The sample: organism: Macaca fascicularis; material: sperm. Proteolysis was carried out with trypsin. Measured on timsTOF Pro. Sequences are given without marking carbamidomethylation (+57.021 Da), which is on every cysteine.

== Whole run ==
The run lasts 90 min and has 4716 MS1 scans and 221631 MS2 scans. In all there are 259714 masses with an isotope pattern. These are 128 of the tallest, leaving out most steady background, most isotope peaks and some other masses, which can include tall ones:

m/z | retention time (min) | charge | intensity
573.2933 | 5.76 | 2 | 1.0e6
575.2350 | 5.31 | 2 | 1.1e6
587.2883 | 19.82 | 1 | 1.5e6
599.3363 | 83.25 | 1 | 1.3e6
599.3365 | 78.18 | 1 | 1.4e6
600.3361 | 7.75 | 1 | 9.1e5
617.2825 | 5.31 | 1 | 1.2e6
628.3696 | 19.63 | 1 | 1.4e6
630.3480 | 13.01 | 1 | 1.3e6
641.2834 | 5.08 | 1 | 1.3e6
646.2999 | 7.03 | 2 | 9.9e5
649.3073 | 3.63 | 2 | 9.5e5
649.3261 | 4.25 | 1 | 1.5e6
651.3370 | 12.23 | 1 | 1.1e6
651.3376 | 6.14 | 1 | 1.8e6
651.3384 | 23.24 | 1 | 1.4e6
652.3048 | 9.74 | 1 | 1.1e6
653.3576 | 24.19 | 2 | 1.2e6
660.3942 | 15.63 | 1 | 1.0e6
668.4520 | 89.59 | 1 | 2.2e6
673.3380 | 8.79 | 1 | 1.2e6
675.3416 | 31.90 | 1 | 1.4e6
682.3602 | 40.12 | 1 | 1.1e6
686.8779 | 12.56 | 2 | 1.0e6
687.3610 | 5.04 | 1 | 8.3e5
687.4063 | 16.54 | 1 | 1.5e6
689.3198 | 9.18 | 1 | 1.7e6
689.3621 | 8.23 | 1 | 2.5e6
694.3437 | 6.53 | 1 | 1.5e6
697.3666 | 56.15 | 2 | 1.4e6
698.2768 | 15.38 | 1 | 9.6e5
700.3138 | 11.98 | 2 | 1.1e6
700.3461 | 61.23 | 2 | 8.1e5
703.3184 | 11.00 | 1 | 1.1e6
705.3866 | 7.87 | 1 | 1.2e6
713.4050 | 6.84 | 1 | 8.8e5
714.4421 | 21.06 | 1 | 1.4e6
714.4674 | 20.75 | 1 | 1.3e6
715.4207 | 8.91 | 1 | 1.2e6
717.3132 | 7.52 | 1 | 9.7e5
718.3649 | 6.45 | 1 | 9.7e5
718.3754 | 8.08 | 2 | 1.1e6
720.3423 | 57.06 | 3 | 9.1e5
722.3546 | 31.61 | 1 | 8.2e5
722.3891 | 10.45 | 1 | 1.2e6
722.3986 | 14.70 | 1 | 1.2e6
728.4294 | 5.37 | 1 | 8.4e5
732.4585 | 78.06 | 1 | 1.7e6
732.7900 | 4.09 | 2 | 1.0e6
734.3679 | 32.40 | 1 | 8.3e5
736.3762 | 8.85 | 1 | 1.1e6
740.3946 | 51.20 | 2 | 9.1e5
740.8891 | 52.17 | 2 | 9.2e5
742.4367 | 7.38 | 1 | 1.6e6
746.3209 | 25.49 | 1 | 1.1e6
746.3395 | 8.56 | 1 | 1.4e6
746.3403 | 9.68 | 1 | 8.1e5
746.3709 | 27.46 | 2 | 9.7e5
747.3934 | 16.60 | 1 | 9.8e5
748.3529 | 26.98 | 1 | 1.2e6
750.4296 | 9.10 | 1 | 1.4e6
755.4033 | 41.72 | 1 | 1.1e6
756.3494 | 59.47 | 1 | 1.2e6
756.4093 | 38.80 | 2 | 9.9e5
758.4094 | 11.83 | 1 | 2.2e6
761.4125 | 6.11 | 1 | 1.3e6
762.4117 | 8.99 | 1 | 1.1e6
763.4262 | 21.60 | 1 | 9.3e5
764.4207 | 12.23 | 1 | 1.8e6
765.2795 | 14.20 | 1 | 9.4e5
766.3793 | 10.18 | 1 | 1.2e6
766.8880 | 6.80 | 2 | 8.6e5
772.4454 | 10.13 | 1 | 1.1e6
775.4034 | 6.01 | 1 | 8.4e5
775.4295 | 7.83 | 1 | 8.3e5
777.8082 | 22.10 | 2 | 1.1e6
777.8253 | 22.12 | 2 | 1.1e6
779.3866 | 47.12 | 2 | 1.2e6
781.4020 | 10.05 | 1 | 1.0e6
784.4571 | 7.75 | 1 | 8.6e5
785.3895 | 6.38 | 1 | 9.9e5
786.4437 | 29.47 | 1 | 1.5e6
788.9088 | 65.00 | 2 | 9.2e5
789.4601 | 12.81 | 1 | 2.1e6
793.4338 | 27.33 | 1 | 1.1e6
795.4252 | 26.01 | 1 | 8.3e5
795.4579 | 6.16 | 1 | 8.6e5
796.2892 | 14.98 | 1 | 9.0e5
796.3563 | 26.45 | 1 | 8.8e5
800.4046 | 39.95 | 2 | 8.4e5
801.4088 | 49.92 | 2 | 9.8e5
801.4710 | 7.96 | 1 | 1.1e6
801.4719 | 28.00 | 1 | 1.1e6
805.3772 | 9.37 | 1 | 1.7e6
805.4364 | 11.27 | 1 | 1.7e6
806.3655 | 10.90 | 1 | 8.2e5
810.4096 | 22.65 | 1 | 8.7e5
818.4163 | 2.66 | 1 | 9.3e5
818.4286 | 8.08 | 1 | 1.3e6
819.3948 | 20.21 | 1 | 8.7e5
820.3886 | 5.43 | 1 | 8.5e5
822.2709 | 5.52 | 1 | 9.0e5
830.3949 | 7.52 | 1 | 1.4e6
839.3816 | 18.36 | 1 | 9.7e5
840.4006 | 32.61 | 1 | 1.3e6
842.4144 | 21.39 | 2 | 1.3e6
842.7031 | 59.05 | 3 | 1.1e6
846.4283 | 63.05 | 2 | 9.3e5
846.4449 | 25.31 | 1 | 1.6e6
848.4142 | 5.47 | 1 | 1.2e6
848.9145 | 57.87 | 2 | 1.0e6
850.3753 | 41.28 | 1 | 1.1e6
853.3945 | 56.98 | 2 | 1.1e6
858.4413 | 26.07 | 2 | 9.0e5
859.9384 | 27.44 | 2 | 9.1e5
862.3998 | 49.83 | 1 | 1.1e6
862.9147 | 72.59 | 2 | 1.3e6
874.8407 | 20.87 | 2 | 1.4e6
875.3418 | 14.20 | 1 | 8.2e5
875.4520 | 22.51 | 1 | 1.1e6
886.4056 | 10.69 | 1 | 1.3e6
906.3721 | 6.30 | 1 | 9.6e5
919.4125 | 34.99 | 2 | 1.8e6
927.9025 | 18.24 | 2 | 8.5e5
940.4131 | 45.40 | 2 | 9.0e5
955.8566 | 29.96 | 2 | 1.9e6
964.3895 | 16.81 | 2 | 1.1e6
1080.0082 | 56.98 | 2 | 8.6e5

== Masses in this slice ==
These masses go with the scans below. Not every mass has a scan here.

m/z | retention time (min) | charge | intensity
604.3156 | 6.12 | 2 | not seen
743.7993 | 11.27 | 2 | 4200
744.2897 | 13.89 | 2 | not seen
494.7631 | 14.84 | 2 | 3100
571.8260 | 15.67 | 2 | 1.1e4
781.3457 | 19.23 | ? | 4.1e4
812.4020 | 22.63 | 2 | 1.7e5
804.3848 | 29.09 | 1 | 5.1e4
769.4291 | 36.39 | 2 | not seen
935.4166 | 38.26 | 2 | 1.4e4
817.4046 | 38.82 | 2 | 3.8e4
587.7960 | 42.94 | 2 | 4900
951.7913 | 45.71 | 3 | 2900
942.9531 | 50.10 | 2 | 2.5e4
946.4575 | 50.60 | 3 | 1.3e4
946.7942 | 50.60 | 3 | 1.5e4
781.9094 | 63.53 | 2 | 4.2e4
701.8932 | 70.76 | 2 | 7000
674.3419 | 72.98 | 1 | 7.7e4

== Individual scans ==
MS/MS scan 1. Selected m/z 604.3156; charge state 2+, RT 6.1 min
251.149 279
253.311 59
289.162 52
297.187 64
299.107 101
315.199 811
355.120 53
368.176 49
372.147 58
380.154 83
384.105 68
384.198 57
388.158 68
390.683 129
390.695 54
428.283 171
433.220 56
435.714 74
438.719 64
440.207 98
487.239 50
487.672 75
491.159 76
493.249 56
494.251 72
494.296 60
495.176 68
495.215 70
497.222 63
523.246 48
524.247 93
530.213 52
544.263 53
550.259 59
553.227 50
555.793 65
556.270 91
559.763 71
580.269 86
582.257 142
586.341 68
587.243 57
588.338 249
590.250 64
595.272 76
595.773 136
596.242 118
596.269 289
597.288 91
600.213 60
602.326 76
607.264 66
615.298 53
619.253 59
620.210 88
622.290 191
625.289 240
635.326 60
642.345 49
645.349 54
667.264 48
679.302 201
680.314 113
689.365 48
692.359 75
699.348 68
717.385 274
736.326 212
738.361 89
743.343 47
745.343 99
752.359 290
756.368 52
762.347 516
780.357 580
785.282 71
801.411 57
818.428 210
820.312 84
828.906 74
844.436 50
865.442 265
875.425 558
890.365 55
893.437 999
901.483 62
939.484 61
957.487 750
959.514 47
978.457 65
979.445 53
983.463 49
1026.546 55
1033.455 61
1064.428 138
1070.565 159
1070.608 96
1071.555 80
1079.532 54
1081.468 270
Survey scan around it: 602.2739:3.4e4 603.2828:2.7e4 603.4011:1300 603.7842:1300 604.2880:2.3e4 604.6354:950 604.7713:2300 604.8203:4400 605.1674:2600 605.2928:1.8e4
Sequences that fit: {"HLGGQEGTIPAK": 0.99}
Fragment ions:
251.149: b2
315.199: y3
372.147: int(GGQE)
390.683: b8(2+)
428.283: y4
487.239: b10-NH3(2+)
493.249: b5
586.341: y6
622.290: b6
679.302: b7
752.359: a8
762.347: b8-H2O
780.357: b8
865.442: a9
875.425: b9-H2O
893.437: b9
939.484: y10-H2O
957.487: y10
1070.565: y11

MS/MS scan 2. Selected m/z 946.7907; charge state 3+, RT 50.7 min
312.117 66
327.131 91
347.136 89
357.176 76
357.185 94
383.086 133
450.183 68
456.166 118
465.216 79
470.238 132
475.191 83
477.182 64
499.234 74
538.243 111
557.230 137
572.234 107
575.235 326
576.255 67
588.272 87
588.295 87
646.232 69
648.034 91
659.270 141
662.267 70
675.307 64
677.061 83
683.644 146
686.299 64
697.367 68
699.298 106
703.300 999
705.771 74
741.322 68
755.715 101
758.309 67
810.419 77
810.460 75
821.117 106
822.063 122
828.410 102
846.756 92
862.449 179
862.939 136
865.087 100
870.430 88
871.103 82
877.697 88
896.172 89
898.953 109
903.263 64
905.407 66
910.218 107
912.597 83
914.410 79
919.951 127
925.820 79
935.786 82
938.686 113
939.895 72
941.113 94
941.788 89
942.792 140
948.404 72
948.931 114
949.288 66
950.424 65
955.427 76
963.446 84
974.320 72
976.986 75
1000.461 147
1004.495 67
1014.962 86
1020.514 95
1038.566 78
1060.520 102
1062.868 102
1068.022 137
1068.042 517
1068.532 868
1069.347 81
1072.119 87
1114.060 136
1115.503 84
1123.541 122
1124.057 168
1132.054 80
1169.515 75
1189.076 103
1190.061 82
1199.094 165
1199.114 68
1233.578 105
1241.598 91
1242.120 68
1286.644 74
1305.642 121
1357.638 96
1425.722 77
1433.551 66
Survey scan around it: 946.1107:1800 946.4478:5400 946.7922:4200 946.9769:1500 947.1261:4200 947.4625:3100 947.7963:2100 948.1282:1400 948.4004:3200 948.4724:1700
Sequences that fit: {"VEGASMQPSLN[Deamidated]PGGSQSSDVVLLNHWK": 0.75, "VEGASMQPSLNPGGSQ[Deamidated]SSDVVLLNHWK": 0.05, "other": 0.20}
The peaks do not settle the modification site.
Fragment ions under the best match:
347.136: int(SMQ)
357.176: b4
557.230: b6-H2O
675.307: a7
697.367: y5
703.300: b7
810.460: y6
862.449: y16(2+)
919.951: y17(2+)
941.113: prec-NH3(3+)
1000.461: b10
1068.532: y20(2+)
1115.503: b11
1123.541: y21-H2O(2+)
1124.057: y21-NH3(2+)
1189.076: y22-H2O(2+)
1241.598: y23(2+)
1305.642: y25(2+)
1425.722: y12

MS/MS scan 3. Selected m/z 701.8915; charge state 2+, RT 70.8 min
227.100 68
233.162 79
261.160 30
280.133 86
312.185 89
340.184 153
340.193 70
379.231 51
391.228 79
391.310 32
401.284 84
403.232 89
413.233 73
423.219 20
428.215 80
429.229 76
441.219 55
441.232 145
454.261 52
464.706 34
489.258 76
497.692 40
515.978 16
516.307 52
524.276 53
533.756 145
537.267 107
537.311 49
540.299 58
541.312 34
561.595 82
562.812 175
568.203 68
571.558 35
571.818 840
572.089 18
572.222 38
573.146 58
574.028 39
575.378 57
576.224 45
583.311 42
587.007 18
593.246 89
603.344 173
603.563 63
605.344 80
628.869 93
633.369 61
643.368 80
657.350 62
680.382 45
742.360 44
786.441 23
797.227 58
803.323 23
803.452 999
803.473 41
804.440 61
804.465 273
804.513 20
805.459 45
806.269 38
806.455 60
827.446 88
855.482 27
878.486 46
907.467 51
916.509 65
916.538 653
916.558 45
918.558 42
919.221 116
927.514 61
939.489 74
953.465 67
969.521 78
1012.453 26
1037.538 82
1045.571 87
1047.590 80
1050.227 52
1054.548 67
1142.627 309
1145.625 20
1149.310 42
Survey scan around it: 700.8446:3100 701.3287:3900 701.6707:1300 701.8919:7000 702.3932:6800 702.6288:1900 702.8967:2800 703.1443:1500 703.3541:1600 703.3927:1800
Sequences that fit: {"FIPEITVSDILR": 0.99}
Fragment ions:
227.100: int(PE)
233.162: a2
261.160: b2
340.184: int(IPE)
340.193: b3-H2O
401.284: y3
429.229: int(SDIL)
441.232: int(PEIT)
516.307: y4
540.299: int(PEITV)
562.812: y10-H2O(2+)
571.818: y10(2+)
603.344: y5
803.452: y7
916.538: y8
1045.571: y9
1142.627: y10

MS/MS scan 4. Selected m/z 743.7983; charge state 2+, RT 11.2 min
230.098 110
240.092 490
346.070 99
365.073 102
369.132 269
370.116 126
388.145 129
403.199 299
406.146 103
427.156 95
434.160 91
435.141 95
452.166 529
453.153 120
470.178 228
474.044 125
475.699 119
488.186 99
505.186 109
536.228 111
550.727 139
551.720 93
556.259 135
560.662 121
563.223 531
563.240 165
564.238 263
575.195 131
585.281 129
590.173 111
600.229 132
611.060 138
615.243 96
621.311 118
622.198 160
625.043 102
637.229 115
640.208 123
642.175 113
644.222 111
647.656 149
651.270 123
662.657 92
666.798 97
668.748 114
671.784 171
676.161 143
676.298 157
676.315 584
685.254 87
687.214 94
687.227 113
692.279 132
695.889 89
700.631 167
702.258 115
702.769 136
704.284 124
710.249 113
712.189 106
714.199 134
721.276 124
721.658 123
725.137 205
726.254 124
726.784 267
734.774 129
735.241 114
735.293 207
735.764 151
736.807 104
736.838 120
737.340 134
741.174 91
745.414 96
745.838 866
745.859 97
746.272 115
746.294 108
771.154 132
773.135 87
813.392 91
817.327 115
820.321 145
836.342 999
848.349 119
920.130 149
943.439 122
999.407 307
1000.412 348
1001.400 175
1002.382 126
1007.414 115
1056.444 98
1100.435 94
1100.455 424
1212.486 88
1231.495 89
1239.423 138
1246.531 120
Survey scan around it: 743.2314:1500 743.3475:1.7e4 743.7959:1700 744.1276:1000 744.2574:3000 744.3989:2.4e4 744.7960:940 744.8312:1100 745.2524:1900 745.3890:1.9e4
Sequences that fit: {"EQETYCICGNGR": 0.99}
Fragment ions:
240.092: b2-H2O
369.132: b3-H2O
370.116: b3-NH3
403.199: y4
470.178: b4-H2O
488.186: b4
550.727: y9(2+)
563.240: y5
615.243: y10(2+)
651.270: b5
676.315: y6
735.293: prec-NH3(2+)
836.342: y7
999.407: y8
1000.412: y8+i
1100.455: y9
1212.486: y10-NH3

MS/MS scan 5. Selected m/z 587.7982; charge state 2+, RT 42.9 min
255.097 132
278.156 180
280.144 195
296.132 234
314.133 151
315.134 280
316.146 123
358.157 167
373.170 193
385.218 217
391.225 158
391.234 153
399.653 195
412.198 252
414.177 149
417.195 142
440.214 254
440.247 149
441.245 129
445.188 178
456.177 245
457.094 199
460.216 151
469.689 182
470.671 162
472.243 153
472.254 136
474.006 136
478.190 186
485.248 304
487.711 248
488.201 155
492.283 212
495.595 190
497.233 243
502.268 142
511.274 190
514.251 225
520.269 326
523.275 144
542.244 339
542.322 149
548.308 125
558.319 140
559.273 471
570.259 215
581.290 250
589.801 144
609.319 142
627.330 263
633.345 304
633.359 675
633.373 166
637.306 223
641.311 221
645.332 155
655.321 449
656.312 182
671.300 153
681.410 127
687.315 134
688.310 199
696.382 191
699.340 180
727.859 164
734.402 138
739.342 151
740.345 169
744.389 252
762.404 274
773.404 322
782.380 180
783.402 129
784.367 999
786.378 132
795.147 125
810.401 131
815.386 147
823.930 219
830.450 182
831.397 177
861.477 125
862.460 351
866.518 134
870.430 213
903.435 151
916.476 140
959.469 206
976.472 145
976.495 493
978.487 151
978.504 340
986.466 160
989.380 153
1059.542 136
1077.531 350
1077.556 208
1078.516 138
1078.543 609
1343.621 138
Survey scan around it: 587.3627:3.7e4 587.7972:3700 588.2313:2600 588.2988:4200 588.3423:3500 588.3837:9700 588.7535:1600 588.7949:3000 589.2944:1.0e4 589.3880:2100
Sequences that fit: {"PTDVELEIMK": 0.99}
Fragment ions:
278.156: y2
314.133: b3
316.146: int(TDV)
391.234: y3
445.188: int(TDVE)
502.268: y4-H2O
514.251: a5
520.269: y4
542.244: b5
627.330: a6
633.359: y5
637.306: b6-H2O
655.321: b6
744.389: y6-H2O
762.404: y6
784.367: b7
861.477: y7
959.469: y8-NH3
976.495: y8
1059.542: y9-H2O
1077.556: y9

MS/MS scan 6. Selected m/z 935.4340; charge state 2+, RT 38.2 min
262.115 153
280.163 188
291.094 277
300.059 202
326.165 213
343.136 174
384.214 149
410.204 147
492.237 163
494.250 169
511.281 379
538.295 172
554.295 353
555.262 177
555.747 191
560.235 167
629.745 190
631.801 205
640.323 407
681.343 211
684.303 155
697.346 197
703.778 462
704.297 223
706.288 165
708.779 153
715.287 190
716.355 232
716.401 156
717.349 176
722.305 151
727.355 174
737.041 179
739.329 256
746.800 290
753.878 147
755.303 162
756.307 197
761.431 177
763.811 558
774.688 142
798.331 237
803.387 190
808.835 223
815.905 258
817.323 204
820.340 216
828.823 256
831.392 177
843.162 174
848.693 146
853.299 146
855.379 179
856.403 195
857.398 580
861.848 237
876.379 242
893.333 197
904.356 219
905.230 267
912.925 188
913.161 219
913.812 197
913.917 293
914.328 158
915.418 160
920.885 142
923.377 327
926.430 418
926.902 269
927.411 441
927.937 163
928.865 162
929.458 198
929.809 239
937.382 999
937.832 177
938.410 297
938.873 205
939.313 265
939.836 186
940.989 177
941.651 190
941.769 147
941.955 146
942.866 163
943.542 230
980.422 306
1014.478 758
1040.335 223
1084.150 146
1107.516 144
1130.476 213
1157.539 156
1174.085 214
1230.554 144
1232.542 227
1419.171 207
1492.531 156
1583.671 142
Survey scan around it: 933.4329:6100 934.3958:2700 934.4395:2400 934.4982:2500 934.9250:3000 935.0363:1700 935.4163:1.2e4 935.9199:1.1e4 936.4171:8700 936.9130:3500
Sequences that fit: {"SPLNVESEPNSPQTQDK": 0.75, "other": 0.25}
Fragment ions:
280.163: b3-H2O
494.250: b5-NH3
511.281: b5
640.323: b6
716.355: y6
727.355: b7
803.387: y7
856.403: b8
926.430: prec-H2O(2+)
1014.478: y9
1230.554: y11

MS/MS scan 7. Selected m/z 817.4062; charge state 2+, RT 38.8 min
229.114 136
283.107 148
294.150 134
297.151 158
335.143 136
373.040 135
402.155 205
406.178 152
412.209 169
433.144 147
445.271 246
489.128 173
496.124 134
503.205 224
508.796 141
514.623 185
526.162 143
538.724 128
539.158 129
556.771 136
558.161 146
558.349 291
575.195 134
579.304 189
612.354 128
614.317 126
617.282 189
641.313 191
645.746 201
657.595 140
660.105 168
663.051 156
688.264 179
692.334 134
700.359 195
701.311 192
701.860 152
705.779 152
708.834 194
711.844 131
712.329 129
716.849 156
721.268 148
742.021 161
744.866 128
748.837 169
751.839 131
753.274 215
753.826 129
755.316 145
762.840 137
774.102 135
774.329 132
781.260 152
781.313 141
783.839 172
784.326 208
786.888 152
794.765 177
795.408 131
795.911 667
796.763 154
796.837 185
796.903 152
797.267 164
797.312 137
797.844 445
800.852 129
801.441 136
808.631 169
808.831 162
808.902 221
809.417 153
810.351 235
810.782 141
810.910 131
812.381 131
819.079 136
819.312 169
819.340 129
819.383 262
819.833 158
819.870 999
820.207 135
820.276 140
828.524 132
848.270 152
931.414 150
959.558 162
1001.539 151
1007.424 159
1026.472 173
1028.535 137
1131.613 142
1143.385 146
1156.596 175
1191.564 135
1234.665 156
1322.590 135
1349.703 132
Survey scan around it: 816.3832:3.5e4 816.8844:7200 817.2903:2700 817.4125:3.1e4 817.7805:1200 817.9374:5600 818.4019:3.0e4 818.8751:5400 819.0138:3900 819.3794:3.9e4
Sequences that fit: {"TNADTDGMVK[Carbamyl]ILGQK": 0.35, "other": 0.65}
Fragment ions:
402.155: b4
445.271: y4
503.205: b5
508.796: y9(2+)
538.724: b10(2+)
558.349: y5
808.902: prec-NH3(2+)
828.524: y7
959.558: y8
1131.613: y10

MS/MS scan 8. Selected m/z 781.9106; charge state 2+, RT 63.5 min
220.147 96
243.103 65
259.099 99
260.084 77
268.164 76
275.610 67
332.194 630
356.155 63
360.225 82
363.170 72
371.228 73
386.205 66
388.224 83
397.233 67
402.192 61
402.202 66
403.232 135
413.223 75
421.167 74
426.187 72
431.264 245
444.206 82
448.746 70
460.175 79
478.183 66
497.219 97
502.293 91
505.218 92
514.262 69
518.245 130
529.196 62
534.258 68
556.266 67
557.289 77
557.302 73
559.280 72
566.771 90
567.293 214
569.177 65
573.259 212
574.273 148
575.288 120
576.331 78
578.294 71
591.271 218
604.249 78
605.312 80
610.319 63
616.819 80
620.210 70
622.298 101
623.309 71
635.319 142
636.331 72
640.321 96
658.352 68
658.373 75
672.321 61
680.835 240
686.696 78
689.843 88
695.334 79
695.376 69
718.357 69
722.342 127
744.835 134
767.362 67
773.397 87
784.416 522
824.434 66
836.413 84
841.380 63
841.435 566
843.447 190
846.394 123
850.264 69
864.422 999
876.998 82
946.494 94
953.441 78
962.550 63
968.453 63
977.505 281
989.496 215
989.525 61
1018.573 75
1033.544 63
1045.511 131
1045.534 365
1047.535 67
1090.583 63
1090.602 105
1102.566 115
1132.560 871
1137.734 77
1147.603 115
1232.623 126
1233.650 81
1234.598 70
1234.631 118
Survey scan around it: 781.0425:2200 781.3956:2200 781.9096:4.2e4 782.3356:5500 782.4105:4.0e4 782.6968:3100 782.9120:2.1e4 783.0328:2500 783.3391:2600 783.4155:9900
Sequences that fit: {"AIFVSGFGPLYTYK": 0.90}
Fragment ions:
268.164: int(GPL)
332.194: b3
360.225: int(IFV)
431.264: b4
514.262: y9-H2O(2+)
556.266: y4-H2O
557.302: b6-H2O
574.273: y4
680.835: y12-H2O(2+)
689.843: y12(2+)
773.397: prec-NH3(2+)
784.416: y6
841.435: y7
989.525: b10
1045.534: y9
1132.560: y10

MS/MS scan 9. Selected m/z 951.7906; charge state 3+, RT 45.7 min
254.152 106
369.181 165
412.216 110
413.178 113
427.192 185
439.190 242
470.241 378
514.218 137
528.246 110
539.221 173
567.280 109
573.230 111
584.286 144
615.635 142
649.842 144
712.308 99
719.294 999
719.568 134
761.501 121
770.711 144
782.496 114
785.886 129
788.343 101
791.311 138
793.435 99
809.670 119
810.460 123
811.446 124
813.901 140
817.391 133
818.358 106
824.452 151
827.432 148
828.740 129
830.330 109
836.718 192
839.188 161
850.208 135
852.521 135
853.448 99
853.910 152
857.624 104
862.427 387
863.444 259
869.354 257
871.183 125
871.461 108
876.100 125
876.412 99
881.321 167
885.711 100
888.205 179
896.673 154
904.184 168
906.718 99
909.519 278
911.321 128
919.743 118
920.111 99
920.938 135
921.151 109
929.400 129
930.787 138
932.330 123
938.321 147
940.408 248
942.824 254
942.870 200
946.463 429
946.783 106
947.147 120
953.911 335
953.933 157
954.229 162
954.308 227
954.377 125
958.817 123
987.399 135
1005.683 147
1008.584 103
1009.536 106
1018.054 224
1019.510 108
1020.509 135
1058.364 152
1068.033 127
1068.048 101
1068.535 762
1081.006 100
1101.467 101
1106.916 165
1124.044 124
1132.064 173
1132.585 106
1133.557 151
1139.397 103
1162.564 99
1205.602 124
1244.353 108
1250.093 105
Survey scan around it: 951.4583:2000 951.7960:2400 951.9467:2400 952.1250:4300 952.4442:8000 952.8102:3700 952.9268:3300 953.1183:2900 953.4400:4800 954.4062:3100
Sequences that fit: {"VEGSSMQPSLNPGGSQSSDVVLLNHWK": 0.85, "other": 0.15}
Fragment ions:
470.241: y3
573.230: b6-H2O
584.286: y4
719.294: b7
793.435: y6-NH3
810.460: y6
813.901: y15(2+)
853.910: y16-NH3(2+)
862.427: y16(2+)
909.519: y7
1008.584: y8
1019.510: y19(2+)
1068.048: y20(2+)
1132.064: y21(2+)

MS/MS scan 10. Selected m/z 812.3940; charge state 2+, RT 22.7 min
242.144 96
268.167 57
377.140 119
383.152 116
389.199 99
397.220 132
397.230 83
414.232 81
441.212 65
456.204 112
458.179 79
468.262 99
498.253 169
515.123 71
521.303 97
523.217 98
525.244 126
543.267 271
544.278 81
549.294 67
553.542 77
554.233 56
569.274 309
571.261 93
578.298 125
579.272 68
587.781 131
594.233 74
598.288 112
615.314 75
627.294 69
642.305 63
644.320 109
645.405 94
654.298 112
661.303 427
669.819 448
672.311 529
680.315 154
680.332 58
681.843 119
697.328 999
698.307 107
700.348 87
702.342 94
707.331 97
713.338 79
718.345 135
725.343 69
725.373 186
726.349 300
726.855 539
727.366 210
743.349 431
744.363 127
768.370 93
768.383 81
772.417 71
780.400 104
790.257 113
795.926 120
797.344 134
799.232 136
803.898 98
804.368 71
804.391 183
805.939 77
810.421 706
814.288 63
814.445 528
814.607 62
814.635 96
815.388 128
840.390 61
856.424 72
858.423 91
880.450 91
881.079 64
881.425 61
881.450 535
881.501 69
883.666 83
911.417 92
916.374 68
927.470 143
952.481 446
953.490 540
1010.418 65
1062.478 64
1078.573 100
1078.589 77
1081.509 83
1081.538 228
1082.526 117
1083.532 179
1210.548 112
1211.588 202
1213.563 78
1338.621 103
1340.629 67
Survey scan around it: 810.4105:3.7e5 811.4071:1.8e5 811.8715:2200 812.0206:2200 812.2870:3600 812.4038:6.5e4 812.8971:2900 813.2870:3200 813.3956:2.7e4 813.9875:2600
Sequences that fit: {"ATLQEEAAIQQEHR": 0.99}
Fragment ions:
268.167: b3-H2O
414.232: b4
441.212: y3
523.217: int(QQEH)
543.267: b5
569.274: y4
644.320: a6
654.298: b6-H2O
661.303: y11-NH3(2+)
669.819: y11(2+)
672.311: b6
680.315: y5-NH3
697.328: y5
725.343: b13(2+)
726.349: y12(2+)
743.349: b7
768.370: y13-NH3(2+)
797.344: b8-NH3
803.898: prec-NH3(2+)
810.421: y6
881.450: y7
927.470: b9
952.481: y8
1081.538: y9
1210.548: y10
1338.621: y11

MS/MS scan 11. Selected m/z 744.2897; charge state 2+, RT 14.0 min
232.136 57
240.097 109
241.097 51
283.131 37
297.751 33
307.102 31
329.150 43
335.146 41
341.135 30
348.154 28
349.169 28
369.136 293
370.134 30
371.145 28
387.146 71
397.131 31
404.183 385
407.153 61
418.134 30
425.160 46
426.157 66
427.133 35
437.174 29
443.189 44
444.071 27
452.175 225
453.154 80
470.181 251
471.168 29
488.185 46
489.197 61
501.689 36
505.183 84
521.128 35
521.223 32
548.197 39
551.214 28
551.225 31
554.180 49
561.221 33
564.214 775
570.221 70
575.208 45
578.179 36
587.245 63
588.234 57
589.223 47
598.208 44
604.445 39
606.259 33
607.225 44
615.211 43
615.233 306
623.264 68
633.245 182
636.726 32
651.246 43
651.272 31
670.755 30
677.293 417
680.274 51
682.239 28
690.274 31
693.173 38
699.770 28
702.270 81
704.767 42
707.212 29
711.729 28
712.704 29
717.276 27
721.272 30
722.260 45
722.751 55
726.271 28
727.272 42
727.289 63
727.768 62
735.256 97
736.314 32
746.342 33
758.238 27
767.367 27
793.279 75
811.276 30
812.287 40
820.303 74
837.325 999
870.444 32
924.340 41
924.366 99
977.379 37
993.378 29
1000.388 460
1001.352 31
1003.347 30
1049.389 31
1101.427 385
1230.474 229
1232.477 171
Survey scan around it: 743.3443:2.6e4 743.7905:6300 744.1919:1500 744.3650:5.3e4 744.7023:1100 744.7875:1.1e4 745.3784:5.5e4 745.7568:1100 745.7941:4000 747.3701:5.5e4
Compared with scan 4, the neutral mass is about 0.98 Da heavier. The peaks in common include that scan's b4. Moved by the same mass: scan 4's y4 to 404.183, y5 to 564.214, y6 to 677.293, y7 to 837.325, y8 to 1000.388.
Sequences that fit: {"EQETYCICGN[Deamidated]GR": 0.90}
Fragment ions:
232.136: y2
240.097: b2-H2O
369.136: b3-H2O
387.146: b3
404.183: y4
470.181: b4-H2O
471.168: b4-NH3
488.185: b4
551.225: y9(2+)
564.214: y5
607.225: y10-NH3(2+)
623.264: a5
633.245: b5-H2O
651.246: b5
670.755: y11-H2O(2+)
677.293: y6
793.279: b6-H2O
811.276: b6
820.303: y7-NH3
837.325: y7
924.366: b7
1000.388: y8
1101.427: y9
1230.474: y10

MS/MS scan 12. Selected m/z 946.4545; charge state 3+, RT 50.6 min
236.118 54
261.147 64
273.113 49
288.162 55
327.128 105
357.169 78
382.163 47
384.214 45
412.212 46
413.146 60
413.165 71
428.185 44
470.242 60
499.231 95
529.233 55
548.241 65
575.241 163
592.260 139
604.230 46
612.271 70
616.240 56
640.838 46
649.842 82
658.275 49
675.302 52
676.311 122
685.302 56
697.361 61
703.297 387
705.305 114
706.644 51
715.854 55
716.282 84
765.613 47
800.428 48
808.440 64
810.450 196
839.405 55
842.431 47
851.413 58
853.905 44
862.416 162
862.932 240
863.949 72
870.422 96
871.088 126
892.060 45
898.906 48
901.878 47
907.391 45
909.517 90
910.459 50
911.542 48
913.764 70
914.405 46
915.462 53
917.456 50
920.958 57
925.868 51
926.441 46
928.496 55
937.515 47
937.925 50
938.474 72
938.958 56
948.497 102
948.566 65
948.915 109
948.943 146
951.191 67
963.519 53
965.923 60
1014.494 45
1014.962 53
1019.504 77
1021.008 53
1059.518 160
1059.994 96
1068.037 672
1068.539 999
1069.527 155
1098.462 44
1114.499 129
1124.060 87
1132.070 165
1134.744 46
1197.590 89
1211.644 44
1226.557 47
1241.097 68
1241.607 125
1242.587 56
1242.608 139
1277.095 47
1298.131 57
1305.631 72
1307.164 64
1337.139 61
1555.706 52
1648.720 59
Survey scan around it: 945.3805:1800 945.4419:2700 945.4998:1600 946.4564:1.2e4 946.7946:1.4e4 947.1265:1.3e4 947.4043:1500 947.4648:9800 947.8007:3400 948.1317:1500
Sequences that fit: {"VEGASMQPSLNPGGSQSSDVVLLNHWK": 0.90}
Fragment ions:
273.113: int(GSQ)
357.169: b4
412.212: int(PSLN)
470.242: y3
575.241: b6
675.302: a7
697.361: y5
703.297: b7
810.450: y6
851.413: y24(3+)
853.905: y16-NH3(2+)
870.422: y25(3+)
909.517: y7
1019.504: y19(2+)
1059.518: y20-NH3(2+)
1068.037: y20(2+)
1068.539: y20(2+)+i
1114.499: b11
1132.070: y21(2+)
1197.590: y22(2+)
1241.097: y23(2+)
1241.607: y23(2+)+i

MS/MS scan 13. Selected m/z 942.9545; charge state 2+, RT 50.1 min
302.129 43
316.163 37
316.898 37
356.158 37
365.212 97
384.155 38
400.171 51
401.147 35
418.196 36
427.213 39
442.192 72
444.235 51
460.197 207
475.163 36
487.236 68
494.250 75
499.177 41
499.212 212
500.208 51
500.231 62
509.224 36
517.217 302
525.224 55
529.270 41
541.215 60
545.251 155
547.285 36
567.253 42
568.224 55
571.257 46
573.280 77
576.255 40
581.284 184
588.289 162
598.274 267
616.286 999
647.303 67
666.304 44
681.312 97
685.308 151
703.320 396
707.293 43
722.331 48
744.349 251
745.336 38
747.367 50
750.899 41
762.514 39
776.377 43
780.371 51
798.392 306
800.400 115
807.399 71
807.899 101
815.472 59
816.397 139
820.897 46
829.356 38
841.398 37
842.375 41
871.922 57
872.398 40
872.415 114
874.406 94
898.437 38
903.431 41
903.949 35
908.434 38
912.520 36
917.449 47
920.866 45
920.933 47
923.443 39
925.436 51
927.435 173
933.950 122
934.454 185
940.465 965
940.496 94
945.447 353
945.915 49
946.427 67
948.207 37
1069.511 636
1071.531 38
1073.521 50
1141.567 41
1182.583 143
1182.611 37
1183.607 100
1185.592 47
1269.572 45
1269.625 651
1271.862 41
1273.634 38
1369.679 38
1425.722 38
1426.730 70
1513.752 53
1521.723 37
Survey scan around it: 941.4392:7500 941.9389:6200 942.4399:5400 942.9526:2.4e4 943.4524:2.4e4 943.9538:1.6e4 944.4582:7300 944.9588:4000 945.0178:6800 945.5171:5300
Sequences that fit: {"AAETSGVSLEPVYSEAFK": 0.99}
Fragment ions:
302.129: int(AET)
365.212: y3
427.213: int(SLEP)
442.192: b5-H2O
460.197: b5
494.250: y4
499.212: b6-H2O
517.217: b6
581.284: y5
588.289: a7
598.274: b7-H2O
616.286: b7
685.308: b8-H2O
703.320: b8
744.349: y6
798.392: b9-H2O
807.399: y15(2+)
807.899: y15(2+)+i
816.397: b9
871.922: y16(2+)
898.437: y17-H2O(2+)
917.449: a10
923.443: y8-NH3
927.435: b10-H2O
933.950: prec-H2O(2+)
934.454: prec-NH3(2+)
940.465: y8
945.447: b10
1069.511: y9
1141.567: b12
1182.611: y10
1269.625: y11
1425.722: y13

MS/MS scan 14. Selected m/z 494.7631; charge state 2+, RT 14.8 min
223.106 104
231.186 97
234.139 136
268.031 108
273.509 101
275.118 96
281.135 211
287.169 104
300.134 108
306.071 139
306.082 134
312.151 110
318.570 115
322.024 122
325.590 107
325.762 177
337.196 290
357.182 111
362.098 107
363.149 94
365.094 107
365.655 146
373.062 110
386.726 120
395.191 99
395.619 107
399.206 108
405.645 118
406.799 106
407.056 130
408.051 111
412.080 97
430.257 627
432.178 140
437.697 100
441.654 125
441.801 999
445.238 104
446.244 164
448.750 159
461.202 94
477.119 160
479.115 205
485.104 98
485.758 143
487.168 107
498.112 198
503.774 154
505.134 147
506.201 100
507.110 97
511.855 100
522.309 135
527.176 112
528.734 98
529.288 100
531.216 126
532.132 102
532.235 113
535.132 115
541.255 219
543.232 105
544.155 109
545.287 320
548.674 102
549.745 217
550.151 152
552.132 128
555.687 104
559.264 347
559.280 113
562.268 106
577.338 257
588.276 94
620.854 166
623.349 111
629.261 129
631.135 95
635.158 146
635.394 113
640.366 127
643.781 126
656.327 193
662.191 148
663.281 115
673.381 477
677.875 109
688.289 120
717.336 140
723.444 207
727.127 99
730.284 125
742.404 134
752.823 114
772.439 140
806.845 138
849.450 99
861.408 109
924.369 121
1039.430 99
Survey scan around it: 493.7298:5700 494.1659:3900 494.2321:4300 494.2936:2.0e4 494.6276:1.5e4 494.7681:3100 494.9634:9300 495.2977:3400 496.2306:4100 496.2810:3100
Sequences that fit: {"DTVKDPVSK": 0.85, "other": 0.15}
Fragment ions:
234.139: y2
337.196: y6(2+)
386.726: y7(2+)
430.257: y4
485.758: prec-H2O(2+)
541.255: b5-H2O
545.287: y5
559.280: b5
656.327: b6
673.381: y6
772.439: y7

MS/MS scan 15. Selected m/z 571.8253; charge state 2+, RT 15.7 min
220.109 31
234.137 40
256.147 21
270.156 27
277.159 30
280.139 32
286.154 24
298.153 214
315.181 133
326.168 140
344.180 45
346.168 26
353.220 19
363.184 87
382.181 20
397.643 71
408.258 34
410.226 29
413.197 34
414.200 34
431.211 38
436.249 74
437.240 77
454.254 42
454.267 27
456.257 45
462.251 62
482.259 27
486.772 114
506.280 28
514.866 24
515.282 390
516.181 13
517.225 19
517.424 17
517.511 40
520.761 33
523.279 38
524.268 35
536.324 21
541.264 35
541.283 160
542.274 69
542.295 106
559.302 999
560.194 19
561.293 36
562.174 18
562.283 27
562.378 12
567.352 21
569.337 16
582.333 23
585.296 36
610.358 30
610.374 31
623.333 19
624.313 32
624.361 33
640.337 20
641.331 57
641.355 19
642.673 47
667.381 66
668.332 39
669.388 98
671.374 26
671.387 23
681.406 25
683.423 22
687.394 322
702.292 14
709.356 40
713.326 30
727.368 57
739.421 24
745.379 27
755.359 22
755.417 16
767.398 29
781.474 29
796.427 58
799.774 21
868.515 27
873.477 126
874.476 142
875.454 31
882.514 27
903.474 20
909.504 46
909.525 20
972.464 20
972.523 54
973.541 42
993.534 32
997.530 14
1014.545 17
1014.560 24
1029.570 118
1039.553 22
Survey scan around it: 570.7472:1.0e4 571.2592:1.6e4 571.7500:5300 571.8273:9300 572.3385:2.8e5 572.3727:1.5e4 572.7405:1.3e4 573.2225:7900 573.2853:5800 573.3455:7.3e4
Sequences that fit: {"IGVWKPVESK": 0.99}
Fragment ions:
286.154: int(VW)
315.181: int(WK)
326.168: int(PVE)
363.184: y3
413.197: int(PVES)
437.240: y7(2+)
456.257: b4
462.251: y4
486.772: y8(2+)
506.280: y9-H2O(2+)
515.282: y9(2+)
541.283: y5-H2O
542.274: y5-NH3
559.302: y5
669.388: y6-H2O
681.406: b6
687.394: y6
873.477: y7
909.525: b8
972.523: y8
1029.570: y9

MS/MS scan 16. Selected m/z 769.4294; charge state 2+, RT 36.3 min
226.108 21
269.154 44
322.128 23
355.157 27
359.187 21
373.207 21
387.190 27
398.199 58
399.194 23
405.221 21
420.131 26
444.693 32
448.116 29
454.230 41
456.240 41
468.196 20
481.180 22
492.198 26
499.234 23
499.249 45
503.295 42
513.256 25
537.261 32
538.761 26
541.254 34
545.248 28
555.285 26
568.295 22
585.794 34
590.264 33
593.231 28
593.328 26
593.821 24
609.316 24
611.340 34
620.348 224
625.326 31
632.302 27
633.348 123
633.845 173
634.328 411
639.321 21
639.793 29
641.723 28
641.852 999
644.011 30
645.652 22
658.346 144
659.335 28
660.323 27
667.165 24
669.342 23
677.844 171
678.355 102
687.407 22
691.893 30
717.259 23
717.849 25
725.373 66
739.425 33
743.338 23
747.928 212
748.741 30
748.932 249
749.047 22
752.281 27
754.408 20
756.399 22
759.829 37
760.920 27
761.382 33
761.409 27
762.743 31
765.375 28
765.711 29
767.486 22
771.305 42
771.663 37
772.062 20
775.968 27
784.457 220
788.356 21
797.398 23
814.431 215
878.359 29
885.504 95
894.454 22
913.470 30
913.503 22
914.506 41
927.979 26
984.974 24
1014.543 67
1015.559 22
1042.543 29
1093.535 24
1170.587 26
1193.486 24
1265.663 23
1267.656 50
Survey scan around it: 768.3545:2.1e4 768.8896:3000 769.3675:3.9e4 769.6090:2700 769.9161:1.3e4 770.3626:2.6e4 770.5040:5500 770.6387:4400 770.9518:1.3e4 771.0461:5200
Sequences that fit: {"VGVPK[Carbamyl]ETPALTINR": 0.90}
Fragment ions:
398.199: int(PK[Carbamyl]E)
499.249: int(PK[Carbamyl]ET)
503.295: y4
593.328: y10(2+)
633.348: y11-NH3(2+)
633.845: y11-NH3(2+)+i
641.852: y11(2+)
687.407: y6
754.408: b7
760.920: prec-NH3(2+)
784.457: y7
885.504: y8
1014.543: y9
1265.663: y11-NH3

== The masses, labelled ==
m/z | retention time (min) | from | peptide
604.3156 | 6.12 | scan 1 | HLGGQEGTIPAK
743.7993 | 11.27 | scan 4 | EQETYCICGNGR
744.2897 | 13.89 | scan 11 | EQETYCICGN[Deamidated]GR
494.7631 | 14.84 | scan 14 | DTVKDPVSK
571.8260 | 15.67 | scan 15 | IGVWKPVESK
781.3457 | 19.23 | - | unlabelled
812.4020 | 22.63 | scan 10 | ATLQEEAAIQQEHR
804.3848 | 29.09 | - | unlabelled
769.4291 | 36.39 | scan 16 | VGVPK[Carbamyl]ETPALTINR
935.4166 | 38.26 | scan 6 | SPLNVESEPNSPQTQDK (uncertain)
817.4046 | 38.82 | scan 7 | TNADTDGMVK[Carbamyl]ILGQK (only a guess)
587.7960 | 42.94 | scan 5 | PTDVELEIMK
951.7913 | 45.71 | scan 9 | VEGSSMQPSLNPGGSQSSDVVLLNHWK
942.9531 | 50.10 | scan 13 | AAETSGVSLEPVYSEAFK
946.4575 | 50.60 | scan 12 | VEGASMQPSLNPGGSQSSDVVLLNHWK
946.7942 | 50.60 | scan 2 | VEGASMQPSLN[Deamidated]PGGSQSSDVVLLNHWK (uncertain)
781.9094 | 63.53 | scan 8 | AIFVSGFGPLYTYK
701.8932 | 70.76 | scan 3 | FIPEITVSDILR
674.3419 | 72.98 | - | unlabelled